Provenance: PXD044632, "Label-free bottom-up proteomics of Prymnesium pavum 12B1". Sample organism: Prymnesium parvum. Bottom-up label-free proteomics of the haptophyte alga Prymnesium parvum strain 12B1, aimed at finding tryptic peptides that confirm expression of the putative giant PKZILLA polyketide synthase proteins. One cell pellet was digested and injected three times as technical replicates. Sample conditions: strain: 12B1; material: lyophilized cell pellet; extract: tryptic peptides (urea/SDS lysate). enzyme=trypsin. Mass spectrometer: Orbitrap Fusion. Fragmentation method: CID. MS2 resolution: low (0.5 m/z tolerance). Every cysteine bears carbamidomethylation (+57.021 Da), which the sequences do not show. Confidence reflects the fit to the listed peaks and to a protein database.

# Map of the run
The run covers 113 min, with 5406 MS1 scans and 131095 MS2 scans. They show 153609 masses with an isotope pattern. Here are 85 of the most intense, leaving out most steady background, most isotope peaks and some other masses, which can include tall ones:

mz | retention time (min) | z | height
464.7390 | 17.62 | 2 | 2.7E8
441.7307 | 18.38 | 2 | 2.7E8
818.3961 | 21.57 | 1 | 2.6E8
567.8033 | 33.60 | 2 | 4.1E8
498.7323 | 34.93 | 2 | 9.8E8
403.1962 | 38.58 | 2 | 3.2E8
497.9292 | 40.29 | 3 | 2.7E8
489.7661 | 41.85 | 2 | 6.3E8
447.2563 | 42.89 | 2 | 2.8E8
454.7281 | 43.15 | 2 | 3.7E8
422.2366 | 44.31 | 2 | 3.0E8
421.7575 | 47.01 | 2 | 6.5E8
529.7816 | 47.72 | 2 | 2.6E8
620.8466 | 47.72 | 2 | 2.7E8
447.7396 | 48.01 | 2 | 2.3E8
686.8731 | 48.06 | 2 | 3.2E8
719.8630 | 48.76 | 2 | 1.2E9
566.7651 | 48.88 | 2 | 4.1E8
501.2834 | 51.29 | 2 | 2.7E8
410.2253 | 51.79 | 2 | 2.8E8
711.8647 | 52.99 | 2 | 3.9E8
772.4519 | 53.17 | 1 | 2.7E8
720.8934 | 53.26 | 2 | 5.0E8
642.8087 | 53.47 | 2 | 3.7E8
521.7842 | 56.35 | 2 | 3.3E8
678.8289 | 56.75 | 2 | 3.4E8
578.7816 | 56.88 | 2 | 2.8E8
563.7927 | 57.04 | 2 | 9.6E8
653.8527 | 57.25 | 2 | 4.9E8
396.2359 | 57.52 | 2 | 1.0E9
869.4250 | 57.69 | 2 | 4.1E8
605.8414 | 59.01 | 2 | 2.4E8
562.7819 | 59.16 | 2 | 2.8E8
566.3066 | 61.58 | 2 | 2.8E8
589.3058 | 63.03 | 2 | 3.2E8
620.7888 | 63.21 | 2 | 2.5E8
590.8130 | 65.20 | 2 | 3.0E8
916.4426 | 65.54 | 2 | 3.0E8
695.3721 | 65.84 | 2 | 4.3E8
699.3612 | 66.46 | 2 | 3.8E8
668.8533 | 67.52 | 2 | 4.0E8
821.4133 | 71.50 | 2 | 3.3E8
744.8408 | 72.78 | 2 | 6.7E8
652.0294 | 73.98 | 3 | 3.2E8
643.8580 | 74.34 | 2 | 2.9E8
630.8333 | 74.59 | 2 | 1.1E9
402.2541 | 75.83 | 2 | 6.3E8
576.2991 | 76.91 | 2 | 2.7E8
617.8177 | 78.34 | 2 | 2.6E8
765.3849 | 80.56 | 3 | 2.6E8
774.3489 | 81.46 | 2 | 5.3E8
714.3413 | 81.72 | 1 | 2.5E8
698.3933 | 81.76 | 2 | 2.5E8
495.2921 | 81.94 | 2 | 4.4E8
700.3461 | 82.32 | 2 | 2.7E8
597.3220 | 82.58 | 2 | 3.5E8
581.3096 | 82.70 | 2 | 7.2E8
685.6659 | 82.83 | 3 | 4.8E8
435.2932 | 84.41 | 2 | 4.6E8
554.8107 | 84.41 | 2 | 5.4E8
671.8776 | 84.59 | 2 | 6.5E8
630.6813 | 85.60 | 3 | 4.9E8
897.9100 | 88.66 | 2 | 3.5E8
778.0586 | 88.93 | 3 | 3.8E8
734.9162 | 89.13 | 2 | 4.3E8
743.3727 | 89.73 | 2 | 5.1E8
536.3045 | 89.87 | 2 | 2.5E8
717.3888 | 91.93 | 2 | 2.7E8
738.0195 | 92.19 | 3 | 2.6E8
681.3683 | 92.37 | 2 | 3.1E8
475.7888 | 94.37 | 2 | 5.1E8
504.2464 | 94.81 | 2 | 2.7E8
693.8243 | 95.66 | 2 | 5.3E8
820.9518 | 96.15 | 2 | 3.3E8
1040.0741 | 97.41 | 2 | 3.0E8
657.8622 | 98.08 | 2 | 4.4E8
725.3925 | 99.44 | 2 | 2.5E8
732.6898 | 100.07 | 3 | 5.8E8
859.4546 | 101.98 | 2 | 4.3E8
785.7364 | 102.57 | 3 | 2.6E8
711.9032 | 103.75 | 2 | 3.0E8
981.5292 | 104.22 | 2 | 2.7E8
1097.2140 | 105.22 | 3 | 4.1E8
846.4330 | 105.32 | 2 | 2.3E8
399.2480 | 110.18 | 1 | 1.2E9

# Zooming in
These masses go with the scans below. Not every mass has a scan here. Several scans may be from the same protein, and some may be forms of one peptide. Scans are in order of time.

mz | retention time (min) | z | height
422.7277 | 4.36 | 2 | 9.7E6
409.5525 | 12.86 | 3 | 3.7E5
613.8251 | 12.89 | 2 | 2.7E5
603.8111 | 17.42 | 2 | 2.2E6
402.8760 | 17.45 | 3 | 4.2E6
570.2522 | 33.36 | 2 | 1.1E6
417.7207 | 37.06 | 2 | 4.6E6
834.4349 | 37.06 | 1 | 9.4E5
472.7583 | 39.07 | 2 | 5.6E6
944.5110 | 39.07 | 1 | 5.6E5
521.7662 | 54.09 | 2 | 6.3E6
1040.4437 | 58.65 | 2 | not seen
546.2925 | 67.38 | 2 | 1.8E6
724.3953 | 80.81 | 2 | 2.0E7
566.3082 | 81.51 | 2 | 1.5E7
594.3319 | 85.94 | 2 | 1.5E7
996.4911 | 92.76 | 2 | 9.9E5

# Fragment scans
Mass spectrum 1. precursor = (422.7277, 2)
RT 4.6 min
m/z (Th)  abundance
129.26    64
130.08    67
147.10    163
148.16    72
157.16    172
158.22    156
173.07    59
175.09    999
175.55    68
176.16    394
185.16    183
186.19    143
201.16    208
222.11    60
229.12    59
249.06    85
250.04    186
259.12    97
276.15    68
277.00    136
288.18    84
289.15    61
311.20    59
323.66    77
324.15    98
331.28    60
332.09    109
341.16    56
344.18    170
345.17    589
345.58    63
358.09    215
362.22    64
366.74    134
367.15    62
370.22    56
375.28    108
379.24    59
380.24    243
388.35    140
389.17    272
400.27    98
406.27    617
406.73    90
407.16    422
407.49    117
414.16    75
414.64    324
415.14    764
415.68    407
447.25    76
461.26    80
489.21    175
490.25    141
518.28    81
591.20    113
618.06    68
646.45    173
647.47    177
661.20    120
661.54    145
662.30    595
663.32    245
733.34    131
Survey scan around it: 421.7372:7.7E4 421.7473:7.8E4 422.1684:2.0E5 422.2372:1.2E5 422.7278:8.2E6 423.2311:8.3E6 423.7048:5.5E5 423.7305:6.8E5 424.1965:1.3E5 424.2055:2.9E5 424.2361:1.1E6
Plausible peptides: not identified

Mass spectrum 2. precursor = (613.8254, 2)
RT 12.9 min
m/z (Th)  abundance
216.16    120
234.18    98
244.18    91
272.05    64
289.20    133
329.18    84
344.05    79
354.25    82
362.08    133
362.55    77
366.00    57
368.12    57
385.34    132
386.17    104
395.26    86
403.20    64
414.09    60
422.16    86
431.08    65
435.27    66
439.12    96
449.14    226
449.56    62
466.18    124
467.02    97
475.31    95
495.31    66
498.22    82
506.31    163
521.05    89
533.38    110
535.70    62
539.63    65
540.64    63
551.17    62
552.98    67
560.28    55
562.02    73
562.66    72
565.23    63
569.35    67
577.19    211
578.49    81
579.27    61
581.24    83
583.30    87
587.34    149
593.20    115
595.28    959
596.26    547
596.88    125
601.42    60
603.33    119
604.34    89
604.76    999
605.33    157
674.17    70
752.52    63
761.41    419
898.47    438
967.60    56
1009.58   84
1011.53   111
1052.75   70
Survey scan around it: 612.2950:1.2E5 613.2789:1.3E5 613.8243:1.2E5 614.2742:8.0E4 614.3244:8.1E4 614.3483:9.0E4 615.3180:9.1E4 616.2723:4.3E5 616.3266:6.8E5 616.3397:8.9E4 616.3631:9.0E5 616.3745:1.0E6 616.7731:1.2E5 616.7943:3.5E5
Plausible peptides:
* SQLHSAQSVAAK (confidence 99%)
From: Phospholipid-transporting ATPase (AB1Y20_015237, A0AB34JZY8)
Labelled peaks: 216.16 -> b2 | 289.20 -> y3 | 329.18 -> b3 | 449.14 -> b4-NH3 | 466.18 -> b4 | 475.31 -> y5 | 506.31 -> y10++ | 603.33 -> y6 | 604.76 -> precursor-H2O++ | 752.52 -> b7 | 761.41 -> y8 | 898.47 -> y9 | 1009.58 -> b10 | 1011.53 -> y10

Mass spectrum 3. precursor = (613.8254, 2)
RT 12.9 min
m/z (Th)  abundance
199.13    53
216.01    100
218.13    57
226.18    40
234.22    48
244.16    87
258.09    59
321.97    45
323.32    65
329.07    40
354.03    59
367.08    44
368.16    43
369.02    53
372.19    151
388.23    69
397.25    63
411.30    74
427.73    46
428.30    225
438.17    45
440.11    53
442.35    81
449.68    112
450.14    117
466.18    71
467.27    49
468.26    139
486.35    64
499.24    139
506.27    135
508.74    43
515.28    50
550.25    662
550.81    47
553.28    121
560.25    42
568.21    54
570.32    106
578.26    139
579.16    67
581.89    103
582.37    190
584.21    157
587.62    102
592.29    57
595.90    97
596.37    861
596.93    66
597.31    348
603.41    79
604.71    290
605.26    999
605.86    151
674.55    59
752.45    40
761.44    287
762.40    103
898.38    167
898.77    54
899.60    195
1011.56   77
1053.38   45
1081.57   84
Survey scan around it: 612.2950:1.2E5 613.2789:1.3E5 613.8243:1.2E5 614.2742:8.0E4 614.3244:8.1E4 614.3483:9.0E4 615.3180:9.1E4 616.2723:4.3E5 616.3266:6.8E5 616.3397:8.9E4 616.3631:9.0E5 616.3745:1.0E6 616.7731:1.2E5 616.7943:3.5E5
The same precursor as scan 2 and at about the same time. The peaks in common include that scan's b3, b4, b7, y6, y8, y9, y10 and y10++.
Plausible peptides:
* SQLHSAQSVAAK (confidence 99%)
From: Phospholipid-transporting ATPase (AB1Y20_015237, A0AB34JZY8)
Labelled peaks: 199.13 -> b2-NH3 | 216.01 -> b2 | 218.13 -> y2 | 329.07 -> b3 | 372.19 -> y8-H2O++ | 388.23 -> y4 | 438.17 -> a4 | 449.68 -> y9++ | 466.18 -> b4 | 506.27 -> y10++ | 553.28 -> b5 | 570.32 -> y11++ | 603.41 -> y6 | 605.26 -> precursor-H2O++ | 752.45 -> b7 | 761.44 -> y8 | 762.40 -> y8 13C | 898.38 -> y9 | 1011.56 -> y10

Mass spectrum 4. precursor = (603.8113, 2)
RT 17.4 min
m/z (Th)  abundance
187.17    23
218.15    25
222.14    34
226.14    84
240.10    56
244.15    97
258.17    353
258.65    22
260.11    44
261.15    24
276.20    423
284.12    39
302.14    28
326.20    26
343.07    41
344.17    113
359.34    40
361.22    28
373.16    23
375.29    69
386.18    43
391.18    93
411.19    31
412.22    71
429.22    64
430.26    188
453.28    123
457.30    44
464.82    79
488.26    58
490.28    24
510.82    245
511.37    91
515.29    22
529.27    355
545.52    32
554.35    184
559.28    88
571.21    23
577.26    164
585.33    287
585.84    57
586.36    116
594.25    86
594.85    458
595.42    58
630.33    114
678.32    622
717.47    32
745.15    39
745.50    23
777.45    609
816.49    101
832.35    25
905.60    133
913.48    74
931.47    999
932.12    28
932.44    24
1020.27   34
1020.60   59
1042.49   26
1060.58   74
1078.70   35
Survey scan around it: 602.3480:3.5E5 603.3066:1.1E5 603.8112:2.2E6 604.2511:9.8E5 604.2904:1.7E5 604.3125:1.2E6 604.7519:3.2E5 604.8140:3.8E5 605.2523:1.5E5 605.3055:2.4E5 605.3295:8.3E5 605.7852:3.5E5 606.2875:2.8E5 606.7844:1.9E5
Plausible peptides:
* VSDKVTSVDEK (confidence 99%)
From: Proteasome subunit beta (AB1Y20_019034, A0AB34JTU4)
Labelled peaks: 187.17 -> b2 | 258.17 -> y2-H2O | 276.20 -> y2 | 284.12 -> b3-H2O | 302.14 -> b3 | 373.16 -> y3-H2O | 391.18 -> y3 | 412.22 -> b4-H2O | 430.26 -> b4 | 453.28 -> y8++ | 490.28 -> y4 | 510.82 -> y9++ | 529.27 -> b5 | 554.35 -> y10++ | 559.28 -> y5-H2O | 577.26 -> y5 | 594.85 -> precursor-H2O++ | 630.33 -> b6 | 678.32 -> y6 | 717.47 -> b7 | 777.45 -> y7 | 816.49 -> b8 | 905.60 -> y8 | 913.48 -> b9-H2O | 931.47 -> b9 | 1020.60 -> y9 | 1042.49 -> b10-H2O | 1060.58 -> b10

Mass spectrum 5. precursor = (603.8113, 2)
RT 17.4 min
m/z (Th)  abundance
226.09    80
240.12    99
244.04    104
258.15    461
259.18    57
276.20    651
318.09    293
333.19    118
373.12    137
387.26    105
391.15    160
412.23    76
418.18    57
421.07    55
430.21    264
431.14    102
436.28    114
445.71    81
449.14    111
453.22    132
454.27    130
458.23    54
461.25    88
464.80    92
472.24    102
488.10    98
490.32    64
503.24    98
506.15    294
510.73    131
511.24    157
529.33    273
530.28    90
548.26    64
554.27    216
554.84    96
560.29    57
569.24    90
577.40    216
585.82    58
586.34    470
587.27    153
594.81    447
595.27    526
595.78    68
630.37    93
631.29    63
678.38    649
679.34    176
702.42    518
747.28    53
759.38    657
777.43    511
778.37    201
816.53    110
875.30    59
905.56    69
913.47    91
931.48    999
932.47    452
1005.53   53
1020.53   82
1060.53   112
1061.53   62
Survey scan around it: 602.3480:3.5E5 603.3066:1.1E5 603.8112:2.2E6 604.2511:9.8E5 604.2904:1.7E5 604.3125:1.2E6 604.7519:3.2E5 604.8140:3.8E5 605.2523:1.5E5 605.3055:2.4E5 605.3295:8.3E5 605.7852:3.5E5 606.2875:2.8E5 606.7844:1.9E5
The same precursor as scan 4 and at about the same time. Recurring here: scan 4's y5, y6, y7, y8, y8++, y9, y9++ and y10++.
Plausible peptides:
* VSDKVTSVDEK (confidence 99%)
From: Proteasome subunit beta (AB1Y20_019034, A0AB34JTU4)
Labelled peaks: 258.15 -> y2-H2O | 276.20 -> y2 | 391.15 -> y3 | 412.23 -> b4-H2O | 430.21 -> b4 | 431.14 -> b4 13C | 453.22 -> y8++ | 472.24 -> y4-H2O | 490.32 -> y4 | 510.73 -> y9++ | 529.33 -> b5 | 530.28 -> b5 13C | 554.27 -> y10++ | 560.29 -> y5-NH3 | 577.40 -> y5 | 595.27 -> precursor-H2O++ | 630.37 -> b6 | 678.38 -> y6 | 679.34 -> y6 13C | 777.43 -> y7 | 778.37 -> y7 13C | 816.53 -> b8 | 905.56 -> y8 | 913.47 -> b9-H2O | 931.48 -> b9 | 932.47 -> b9 13C | 1020.53 -> y9 | 1060.53 -> b10 | 1061.53 -> b10 13C

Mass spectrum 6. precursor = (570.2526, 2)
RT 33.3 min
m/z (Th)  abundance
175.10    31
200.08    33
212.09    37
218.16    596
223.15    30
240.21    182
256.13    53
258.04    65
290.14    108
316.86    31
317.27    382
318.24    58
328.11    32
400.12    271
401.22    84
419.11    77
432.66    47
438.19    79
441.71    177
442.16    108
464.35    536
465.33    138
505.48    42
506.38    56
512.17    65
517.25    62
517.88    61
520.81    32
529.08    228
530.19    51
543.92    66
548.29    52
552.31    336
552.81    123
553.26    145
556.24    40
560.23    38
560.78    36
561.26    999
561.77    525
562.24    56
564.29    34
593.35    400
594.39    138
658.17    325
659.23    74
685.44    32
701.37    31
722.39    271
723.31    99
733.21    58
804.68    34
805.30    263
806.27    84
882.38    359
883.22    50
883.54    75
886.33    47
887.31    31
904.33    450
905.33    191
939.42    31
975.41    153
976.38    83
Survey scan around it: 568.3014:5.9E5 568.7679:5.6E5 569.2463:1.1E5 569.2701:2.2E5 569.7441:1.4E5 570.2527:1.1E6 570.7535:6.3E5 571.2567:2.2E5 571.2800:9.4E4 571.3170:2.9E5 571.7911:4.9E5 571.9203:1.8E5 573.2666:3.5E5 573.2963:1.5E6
Plausible peptides:
* EQCEEFVAK (confidence 99%)
From: Proteasome subunit beta (AB1Y20_019034, A0AB34JTU4)
Labelled peaks: 200.08 -> y2-H2O | 218.16 -> y2 | 240.21 -> b2-H2O | 258.04 -> b2 | 317.27 -> y3 | 400.12 -> b3-H2O | 441.71 -> y7++ | 464.35 -> y4 | 465.33 -> y4 13C | 561.26 -> precursor-H2O++ | 593.35 -> y5 | 594.39 -> y5 13C | 658.17 -> b5-H2O | 722.39 -> y6 | 723.31 -> y6 13C | 805.30 -> b6-H2O | 882.38 -> y7 | 883.22 -> y7 13C | 904.33 -> b7-H2O | 975.41 -> b8-H2O

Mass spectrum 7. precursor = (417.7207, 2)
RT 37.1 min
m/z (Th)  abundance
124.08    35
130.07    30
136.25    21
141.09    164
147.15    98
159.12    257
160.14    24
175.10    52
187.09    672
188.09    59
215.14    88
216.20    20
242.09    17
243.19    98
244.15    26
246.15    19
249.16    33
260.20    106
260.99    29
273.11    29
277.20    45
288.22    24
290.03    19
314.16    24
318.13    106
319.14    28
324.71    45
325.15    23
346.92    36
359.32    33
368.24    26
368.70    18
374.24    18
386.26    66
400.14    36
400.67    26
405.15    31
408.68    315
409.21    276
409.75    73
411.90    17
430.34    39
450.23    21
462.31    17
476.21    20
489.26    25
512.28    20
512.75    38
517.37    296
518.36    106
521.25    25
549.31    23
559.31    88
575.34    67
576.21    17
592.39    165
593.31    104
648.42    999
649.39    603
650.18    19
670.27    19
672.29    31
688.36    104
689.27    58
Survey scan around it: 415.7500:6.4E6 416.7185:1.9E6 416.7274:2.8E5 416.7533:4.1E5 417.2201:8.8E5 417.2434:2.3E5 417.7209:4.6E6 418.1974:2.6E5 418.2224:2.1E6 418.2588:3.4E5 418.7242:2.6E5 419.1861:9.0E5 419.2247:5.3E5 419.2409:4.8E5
Plausible peptides:
* GEMSAVIK (confidence 99%)
From: ATP synthase subunit 5, mitochondrial (AB1Y20_004323, A0AB34IYH1)
Labelled peaks: 130.07 -> y1-NH3 | 147.15 -> y1 | 159.12 -> a2 | 187.09 -> b2 | 243.19 -> y2-NH3 | 260.20 -> y2 | 318.13 -> b3 | 324.71 -> y6++ | 359.32 -> y3 | 405.15 -> b4 | 408.68 -> precursor-H2O++ | 430.34 -> y4 | 476.21 -> b5 | 517.37 -> y5 | 518.36 -> y5 13C | 575.34 -> b6 | 576.21 -> b6 13C | 648.42 -> y6 | 688.36 -> b7 | 689.27 -> b7 13C

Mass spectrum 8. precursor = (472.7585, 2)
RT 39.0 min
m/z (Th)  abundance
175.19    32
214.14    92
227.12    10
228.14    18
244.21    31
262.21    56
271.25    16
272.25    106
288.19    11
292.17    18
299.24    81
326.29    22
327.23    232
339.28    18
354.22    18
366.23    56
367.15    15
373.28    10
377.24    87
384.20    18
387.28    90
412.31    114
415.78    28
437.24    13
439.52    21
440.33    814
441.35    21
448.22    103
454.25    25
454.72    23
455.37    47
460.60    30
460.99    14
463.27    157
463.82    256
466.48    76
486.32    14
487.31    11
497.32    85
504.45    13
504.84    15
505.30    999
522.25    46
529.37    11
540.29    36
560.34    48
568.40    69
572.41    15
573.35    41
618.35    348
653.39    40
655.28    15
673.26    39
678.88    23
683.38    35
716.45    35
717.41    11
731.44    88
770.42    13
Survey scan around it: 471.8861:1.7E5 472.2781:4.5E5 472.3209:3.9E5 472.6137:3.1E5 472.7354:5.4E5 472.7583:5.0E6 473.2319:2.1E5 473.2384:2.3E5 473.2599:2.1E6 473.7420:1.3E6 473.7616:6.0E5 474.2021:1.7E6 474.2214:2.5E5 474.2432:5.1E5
Plausible peptides:
* GGVILGADSR (confidence 99%)
From: Proteasome subunit beta (AB1Y20_019034, A0AB34JTU4)
Labelled peaks: 175.19 -> y1 | 214.14 -> b3 | 262.21 -> y2 | 299.24 -> a4 | 327.23 -> b4 | 366.23 -> y7++ | 377.24 -> y3 | 412.31 -> a5 | 415.78 -> y8++ | 440.33 -> b5 | 441.35 -> b5 13C | 448.22 -> y4 | 463.82 -> precursor-H2O++ | 497.32 -> b6 | 505.30 -> y5 | 568.40 -> b7 | 618.35 -> y6 | 683.38 -> b8 | 731.44 -> y7

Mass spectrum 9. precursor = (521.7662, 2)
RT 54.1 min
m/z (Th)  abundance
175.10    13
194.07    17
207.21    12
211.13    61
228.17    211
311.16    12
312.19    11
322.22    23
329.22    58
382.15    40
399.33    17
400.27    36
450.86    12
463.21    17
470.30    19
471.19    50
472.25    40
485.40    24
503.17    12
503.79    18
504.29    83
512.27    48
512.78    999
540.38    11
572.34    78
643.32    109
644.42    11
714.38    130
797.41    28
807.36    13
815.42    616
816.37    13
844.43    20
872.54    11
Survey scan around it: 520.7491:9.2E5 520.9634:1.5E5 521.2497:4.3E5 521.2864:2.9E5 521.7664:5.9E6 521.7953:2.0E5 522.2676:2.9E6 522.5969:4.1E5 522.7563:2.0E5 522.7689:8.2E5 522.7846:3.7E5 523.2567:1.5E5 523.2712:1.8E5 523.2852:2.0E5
Plausible peptides:
* VQTAASYFR (confidence 99%)
From: Proteasome subunit beta (AB1Y20_019034, A0AB34JTU4)
Labelled peaks: 211.13 -> b2-NH3 | 228.17 -> b2 | 322.22 -> y2 | 329.22 -> b3 | 382.15 -> b4-H2O | 400.27 -> b4 | 471.19 -> b5 | 485.40 -> y3 | 512.78 -> precursor-H2O++ | 572.34 -> y4 | 643.32 -> y5 | 644.42 -> y5 13C | 714.38 -> y6 | 797.41 -> y7-H2O | 815.42 -> y7 | 816.37 -> y7 13C

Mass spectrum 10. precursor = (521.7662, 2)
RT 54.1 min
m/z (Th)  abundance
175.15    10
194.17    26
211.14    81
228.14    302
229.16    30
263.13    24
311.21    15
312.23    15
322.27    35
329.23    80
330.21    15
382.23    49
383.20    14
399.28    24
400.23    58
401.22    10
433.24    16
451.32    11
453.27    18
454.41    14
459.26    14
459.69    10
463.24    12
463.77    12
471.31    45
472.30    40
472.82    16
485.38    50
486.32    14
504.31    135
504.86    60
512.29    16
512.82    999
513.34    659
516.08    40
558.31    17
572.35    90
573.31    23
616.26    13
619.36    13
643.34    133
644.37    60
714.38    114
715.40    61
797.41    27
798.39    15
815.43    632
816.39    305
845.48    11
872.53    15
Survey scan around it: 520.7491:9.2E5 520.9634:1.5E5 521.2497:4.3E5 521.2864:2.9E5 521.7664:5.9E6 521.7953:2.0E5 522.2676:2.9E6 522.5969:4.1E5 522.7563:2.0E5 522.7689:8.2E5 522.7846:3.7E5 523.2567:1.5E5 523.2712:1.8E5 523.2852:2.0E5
Same precursor as scan 9 and at about the same time. Recurring here: scan 9's b4, b5, y2, y3, y4, y5, y6 and y7.
Plausible peptides:
* VQTAASYFR (confidence 99%)
From: Proteasome subunit beta (AB1Y20_019034, A0AB34JTU4)
Labelled peaks: 211.14 -> b2-NH3 | 228.14 -> b2 | 322.27 -> y2 | 329.23 -> b3 | 382.23 -> b4-H2O | 399.28 -> y7-H2O++ | 400.23 -> b4 | 401.22 -> b4 13C | 471.31 -> b5 | 485.38 -> y3 | 486.32 -> y3 13C | 512.82 -> precursor-H2O++ | 572.35 -> y4 | 573.31 -> y4 13C | 643.34 -> y5 | 644.37 -> y5 13C | 714.38 -> y6 | 715.40 -> y6 13C | 797.41 -> y7-H2O | 815.43 -> y7 | 816.39 -> y7 13C

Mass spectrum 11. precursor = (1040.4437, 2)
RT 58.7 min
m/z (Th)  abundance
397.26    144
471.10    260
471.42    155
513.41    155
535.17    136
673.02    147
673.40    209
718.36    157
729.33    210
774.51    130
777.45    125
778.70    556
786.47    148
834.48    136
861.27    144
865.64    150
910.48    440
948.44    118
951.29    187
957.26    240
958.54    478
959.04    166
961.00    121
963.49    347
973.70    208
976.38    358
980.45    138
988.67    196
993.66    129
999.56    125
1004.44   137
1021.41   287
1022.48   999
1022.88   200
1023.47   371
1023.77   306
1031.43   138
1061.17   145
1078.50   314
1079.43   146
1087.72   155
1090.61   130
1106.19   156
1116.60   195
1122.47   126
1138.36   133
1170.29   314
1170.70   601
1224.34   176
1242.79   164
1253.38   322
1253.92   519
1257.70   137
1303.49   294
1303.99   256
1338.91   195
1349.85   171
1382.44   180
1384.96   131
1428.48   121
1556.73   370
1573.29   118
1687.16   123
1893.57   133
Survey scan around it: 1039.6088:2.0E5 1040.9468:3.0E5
Plausible peptides:
* SVYSSPDSSPDPGMSDPAQR (confidence 99%)
From: Phospholipid-transporting ATPase (AB1Y20_015237, A0AB34JZY8)
Labelled peaks: 471.42 -> y4 | 673.02 -> y13++ | 673.40 -> y6 | 718.36 -> b7-H2O | 778.70 -> y15++ | 786.47 -> y7-H2O | 910.48 -> b9 | 958.54 -> y9 | 1031.43 -> precursor-H2O++ | 1122.47 -> b11 | 1170.70 -> y11 | 1257.70 -> y12 | 1556.73 -> y15

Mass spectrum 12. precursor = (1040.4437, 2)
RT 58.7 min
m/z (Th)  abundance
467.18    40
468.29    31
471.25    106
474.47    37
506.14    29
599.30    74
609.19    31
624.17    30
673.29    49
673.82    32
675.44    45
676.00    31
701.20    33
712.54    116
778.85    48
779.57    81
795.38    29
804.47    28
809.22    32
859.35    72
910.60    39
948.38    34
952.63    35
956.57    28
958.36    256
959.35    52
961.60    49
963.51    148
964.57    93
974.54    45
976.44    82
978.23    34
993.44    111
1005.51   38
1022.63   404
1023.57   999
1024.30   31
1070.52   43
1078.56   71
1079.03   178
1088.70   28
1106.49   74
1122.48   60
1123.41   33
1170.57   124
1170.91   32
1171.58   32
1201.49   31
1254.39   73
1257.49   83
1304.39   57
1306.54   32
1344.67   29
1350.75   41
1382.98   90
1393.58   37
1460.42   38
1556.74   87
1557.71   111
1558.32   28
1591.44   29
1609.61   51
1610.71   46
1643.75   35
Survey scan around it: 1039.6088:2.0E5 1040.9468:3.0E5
The same precursor as scan 11 and at about the same time. The peaks in common include that scan's b11, y4, y6, y9, y11, y12, y15 and y15++.
Plausible peptides:
* SVYSSPDSSPDPGMSDPAQR (confidence 90%)
From: Phospholipid-transporting ATPase (AB1Y20_015237, A0AB34JZY8)
Labelled peaks: 471.25 -> y4 | 506.14 -> b5-H2O | 673.29 -> y6 | 778.85 -> y15++ | 795.38 -> a8 | 804.47 -> y7 | 958.36 -> y9 | 959.35 -> y9 13C | 1122.48 -> b11 | 1123.41 -> b11 13C | 1170.57 -> y11 | 1201.49 -> b12-H2O | 1257.49 -> y12 | 1344.67 -> y13 | 1556.74 -> y15 | 1609.61 -> b16 | 1610.71 -> b16 13C | 1643.75 -> y16

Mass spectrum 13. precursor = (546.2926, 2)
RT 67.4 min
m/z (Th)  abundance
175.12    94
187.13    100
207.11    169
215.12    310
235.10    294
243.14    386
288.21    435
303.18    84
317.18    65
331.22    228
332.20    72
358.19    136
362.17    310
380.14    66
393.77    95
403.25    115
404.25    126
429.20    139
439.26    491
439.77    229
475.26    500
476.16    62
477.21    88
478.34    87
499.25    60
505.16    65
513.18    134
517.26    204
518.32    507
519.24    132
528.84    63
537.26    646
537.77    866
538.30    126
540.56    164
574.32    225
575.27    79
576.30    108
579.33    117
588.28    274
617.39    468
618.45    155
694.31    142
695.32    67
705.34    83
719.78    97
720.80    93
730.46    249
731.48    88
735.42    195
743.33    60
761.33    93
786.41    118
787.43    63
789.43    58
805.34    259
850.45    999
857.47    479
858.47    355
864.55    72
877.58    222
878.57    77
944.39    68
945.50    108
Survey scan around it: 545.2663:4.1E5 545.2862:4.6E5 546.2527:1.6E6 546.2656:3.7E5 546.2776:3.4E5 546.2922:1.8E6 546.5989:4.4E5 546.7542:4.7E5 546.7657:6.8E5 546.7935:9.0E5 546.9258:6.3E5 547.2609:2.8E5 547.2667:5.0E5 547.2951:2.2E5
Plausible peptides:
* DVFLVNTQR (confidence 99%)
From: Plastid lipid-associated protein/fibrillin conserved domain-containing protein (AB1Y20_004121, A0AB34J918)
Labelled peaks: 175.12 -> y1 | 187.13 -> a2 | 215.12 -> b2 | 303.18 -> y2 | 362.17 -> b3 | 404.25 -> y3 | 439.26 -> y7++ | 475.26 -> b4 | 476.16 -> b4 13C | 518.32 -> y4 | 519.24 -> y4 13C | 537.77 -> precursor-H2O++ | 574.32 -> b5 | 575.27 -> b5 13C | 617.39 -> y5 | 618.45 -> y5 13C | 730.46 -> y6 | 731.48 -> y6 13C | 789.43 -> b7 | 877.58 -> y7 | 878.57 -> y7 13C

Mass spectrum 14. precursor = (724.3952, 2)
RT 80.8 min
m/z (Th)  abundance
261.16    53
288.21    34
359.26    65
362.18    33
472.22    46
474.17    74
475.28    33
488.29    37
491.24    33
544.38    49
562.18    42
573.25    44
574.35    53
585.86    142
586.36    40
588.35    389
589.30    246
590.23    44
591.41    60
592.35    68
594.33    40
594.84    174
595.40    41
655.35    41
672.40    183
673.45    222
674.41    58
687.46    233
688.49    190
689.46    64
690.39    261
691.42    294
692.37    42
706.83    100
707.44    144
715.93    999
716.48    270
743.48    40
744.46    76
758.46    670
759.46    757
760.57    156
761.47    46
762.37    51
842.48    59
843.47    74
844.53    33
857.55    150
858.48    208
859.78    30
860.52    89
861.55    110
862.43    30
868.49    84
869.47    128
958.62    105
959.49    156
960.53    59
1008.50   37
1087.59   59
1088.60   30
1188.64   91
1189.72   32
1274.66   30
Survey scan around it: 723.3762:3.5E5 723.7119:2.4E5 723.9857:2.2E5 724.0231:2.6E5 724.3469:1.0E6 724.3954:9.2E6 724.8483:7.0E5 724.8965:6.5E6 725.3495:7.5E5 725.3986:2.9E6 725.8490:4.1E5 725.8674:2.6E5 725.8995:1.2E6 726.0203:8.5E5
Plausible peptides:
* LFTQTVAVNDALR (confidence 99%)
From: ATP synthase subunit 5, mitochondrial (AB1Y20_004323, A0AB34IYH1)
Labelled peaks: 261.16 -> b2 | 288.21 -> y2 | 359.26 -> y3 | 362.18 -> b3 | 472.22 -> b4-H2O | 474.17 -> y4 | 573.25 -> b5-H2O | 574.35 -> b5-NH3 | 588.35 -> y5 | 591.41 -> b5 | 594.33 -> y11++ | 672.40 -> b6-H2O | 673.45 -> b6-NH3 | 674.41 -> b6-NH3 13C | 687.46 -> y6 | 690.39 -> b6 | 743.48 -> b7-H2O | 744.46 -> b7-NH3 | 758.46 -> y7 | 761.47 -> b7 | 842.48 -> b8-H2O | 843.47 -> b8-NH3 | 844.53 -> b8-NH3 13C | 857.55 -> y8 | 860.52 -> b8 | 958.62 -> y9

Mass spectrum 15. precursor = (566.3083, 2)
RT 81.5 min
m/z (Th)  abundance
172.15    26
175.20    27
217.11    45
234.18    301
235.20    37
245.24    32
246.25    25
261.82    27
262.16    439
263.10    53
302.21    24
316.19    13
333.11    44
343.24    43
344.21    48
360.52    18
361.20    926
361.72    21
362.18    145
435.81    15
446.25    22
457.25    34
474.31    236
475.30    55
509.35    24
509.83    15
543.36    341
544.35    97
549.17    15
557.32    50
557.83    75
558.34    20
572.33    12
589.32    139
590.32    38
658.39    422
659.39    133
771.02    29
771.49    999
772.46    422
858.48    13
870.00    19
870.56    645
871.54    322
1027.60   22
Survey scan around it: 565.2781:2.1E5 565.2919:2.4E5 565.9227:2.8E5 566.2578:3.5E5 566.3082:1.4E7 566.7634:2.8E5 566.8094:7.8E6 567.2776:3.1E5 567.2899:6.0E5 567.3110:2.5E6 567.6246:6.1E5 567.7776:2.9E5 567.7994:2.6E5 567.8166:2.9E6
Plausible peptides:
* NFVLDPSIAR (confidence 98%)
From: ATP synthase subunit 5, mitochondrial (AB1Y20_004323, A0AB34IYH1)
Labelled peaks: 175.20 -> y1 | 234.18 -> a2 | 245.24 -> b2-NH3 | 262.16 -> b2 | 333.11 -> a3 | 343.24 -> b3-H2O | 344.21 -> b3-NH3 | 361.20 -> b3 | 457.25 -> b4-NH3 | 474.31 -> b4 | 475.30 -> b4 13C | 509.35 -> y9++ | 543.36 -> y5 | 544.35 -> y5 13C | 557.32 -> precursor-H2O++ | 572.33 -> b5-NH3 | 589.32 -> b5 | 590.32 -> b5 13C | 658.39 -> y6 | 659.39 -> y6 13C | 771.49 -> y7 | 772.46 -> y7 13C | 870.56 -> y8 | 871.54 -> y8 13C

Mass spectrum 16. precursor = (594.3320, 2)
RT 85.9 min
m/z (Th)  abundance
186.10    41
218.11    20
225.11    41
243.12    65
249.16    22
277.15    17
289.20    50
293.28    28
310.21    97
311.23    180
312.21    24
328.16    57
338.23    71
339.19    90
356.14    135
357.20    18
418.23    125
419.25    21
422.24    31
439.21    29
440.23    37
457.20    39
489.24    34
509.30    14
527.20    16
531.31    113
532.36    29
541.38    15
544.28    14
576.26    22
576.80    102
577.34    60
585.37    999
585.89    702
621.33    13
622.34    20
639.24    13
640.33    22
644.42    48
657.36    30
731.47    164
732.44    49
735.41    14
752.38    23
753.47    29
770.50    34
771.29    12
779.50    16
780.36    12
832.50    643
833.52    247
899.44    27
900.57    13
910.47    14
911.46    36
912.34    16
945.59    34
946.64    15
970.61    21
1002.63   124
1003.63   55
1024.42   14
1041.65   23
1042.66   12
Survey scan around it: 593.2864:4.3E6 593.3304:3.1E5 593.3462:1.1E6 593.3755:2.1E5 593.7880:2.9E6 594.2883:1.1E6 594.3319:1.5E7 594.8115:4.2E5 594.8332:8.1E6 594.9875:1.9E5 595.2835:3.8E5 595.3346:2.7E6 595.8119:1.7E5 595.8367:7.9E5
Plausible peptides:
* ANGITSILEAAK (confidence 99%)
From: ATP synthase subunit 5, mitochondrial (AB1Y20_004323, A0AB34IYH1)
Labelled peaks: 186.10 -> b2 | 218.11 -> y2 | 225.11 -> b3-H2O | 243.12 -> b3 | 289.20 -> y3 | 328.16 -> a4 | 338.23 -> b4-H2O | 339.19 -> b4-NH3 | 356.14 -> b4 | 357.20 -> b4 13C | 418.23 -> y4 | 419.25 -> y4 13C | 439.21 -> b5-H2O | 440.23 -> b5-NH3 | 457.20 -> b5 | 531.31 -> y5 | 532.36 -> y5 13C | 544.28 -> b6 | 585.37 -> precursor-H2O++ | 640.33 -> b7-NH3 | 644.42 -> y6 | 657.36 -> b7 | 731.47 -> y7 | 732.44 -> y7 13C | 752.38 -> b8-H2O | 753.47 -> b8-NH3 | 770.50 -> b8 | 832.50 -> y8 | 833.52 -> y8 13C | 899.44 -> b9 | 900.57 -> b9 13C | 945.59 -> y9 | 946.64 -> y9 13C | 970.61 -> b10 | 1002.63 -> y10 | 1003.63 -> y10 13C | 1041.65 -> b11 | 1042.66 -> b11 13C

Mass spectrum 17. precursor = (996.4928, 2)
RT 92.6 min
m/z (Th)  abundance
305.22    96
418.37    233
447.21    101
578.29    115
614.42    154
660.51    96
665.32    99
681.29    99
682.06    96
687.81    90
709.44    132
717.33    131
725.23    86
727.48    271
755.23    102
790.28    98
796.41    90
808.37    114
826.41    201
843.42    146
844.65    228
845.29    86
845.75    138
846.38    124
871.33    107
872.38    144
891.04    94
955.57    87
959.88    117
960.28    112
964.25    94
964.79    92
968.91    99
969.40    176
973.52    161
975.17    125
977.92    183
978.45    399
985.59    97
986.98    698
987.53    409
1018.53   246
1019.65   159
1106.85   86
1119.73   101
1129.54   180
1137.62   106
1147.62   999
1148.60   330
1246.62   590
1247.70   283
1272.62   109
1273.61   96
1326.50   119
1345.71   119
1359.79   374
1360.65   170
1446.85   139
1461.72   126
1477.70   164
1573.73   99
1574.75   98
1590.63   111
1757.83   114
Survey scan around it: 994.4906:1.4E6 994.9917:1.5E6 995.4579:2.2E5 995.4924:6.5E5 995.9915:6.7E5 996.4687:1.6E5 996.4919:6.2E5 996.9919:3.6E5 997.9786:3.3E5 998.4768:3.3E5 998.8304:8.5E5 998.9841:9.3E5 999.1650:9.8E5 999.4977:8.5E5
Plausible peptides: unassigned

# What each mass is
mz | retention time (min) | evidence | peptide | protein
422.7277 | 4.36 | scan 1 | not assigned | -
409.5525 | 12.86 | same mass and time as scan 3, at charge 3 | SQLHSAQSVAAK | Phospholipid-transporting ATPase (A0AB34JZY8)
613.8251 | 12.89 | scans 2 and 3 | SQLHSAQSVAAK | Phospholipid-transporting ATPase (A0AB34JZY8)
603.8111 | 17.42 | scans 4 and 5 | VSDKVTSVDEK | Proteasome subunit beta (A0AB34JTU4)
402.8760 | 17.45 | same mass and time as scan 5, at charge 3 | VSDKVTSVDEK | Proteasome subunit beta (A0AB34JTU4)
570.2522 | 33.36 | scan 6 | EQCEEFVAK | Proteasome subunit beta (A0AB34JTU4)
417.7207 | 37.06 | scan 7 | GEMSAVIK | ATP synthase subunit 5, mitochondrial (A0AB34IYH1)
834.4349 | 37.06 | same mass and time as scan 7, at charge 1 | GEMSAVIK | ATP synthase subunit 5, mitochondrial (A0AB34IYH1)
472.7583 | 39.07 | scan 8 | GGVILGADSR | Proteasome subunit beta (A0AB34JTU4)
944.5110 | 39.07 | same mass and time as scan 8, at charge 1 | GGVILGADSR | Proteasome subunit beta (A0AB34JTU4)
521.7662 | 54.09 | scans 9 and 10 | VQTAASYFR | Proteasome subunit beta (A0AB34JTU4)
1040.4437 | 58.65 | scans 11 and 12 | SVYSSPDSSPDPGMSDPAQR | Phospholipid-transporting ATPase (A0AB34JZY8)
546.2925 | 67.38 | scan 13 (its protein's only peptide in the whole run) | DVFLVNTQR | Plastid lipid-associated protein/fibrillin conserved domain-containing protein (A0AB34J918) (rests on one peptide)
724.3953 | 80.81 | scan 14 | LFTQTVAVNDALR | ATP synthase subunit 5, mitochondrial (A0AB34IYH1)
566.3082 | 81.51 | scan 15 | NFVLDPSIAR | ATP synthase subunit 5, mitochondrial (A0AB34IYH1)
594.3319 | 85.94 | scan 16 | ANGITSILEAAK | ATP synthase subunit 5, mitochondrial (A0AB34IYH1)
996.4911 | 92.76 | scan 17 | not assigned | -

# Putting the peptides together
- Scans 2, 3, 11 and 12: 2 peptides of Phospholipid-transporting ATPase (AB1Y20_015237, A0AB34JZY8). These scans cover residues 1267-1278 and 1399-1418 of its 1449 residues.
- Scans 4, 5, 6, 8, 9 and 10: 4 peptides of Proteasome subunit beta (AB1Y20_019034, A0AB34JTU4). These scans cover residues 64-73, 84-94, 130-138 and 204-212 of its 253 residues.
- Scans 7, 14, 15 and 16: 4 peptides of ATP synthase subunit 5, mitochondrial (AB1Y20_004323, A0AB34IYH1). These scans cover residues 69-91, 95-106 and 143-150 of its 220 residues.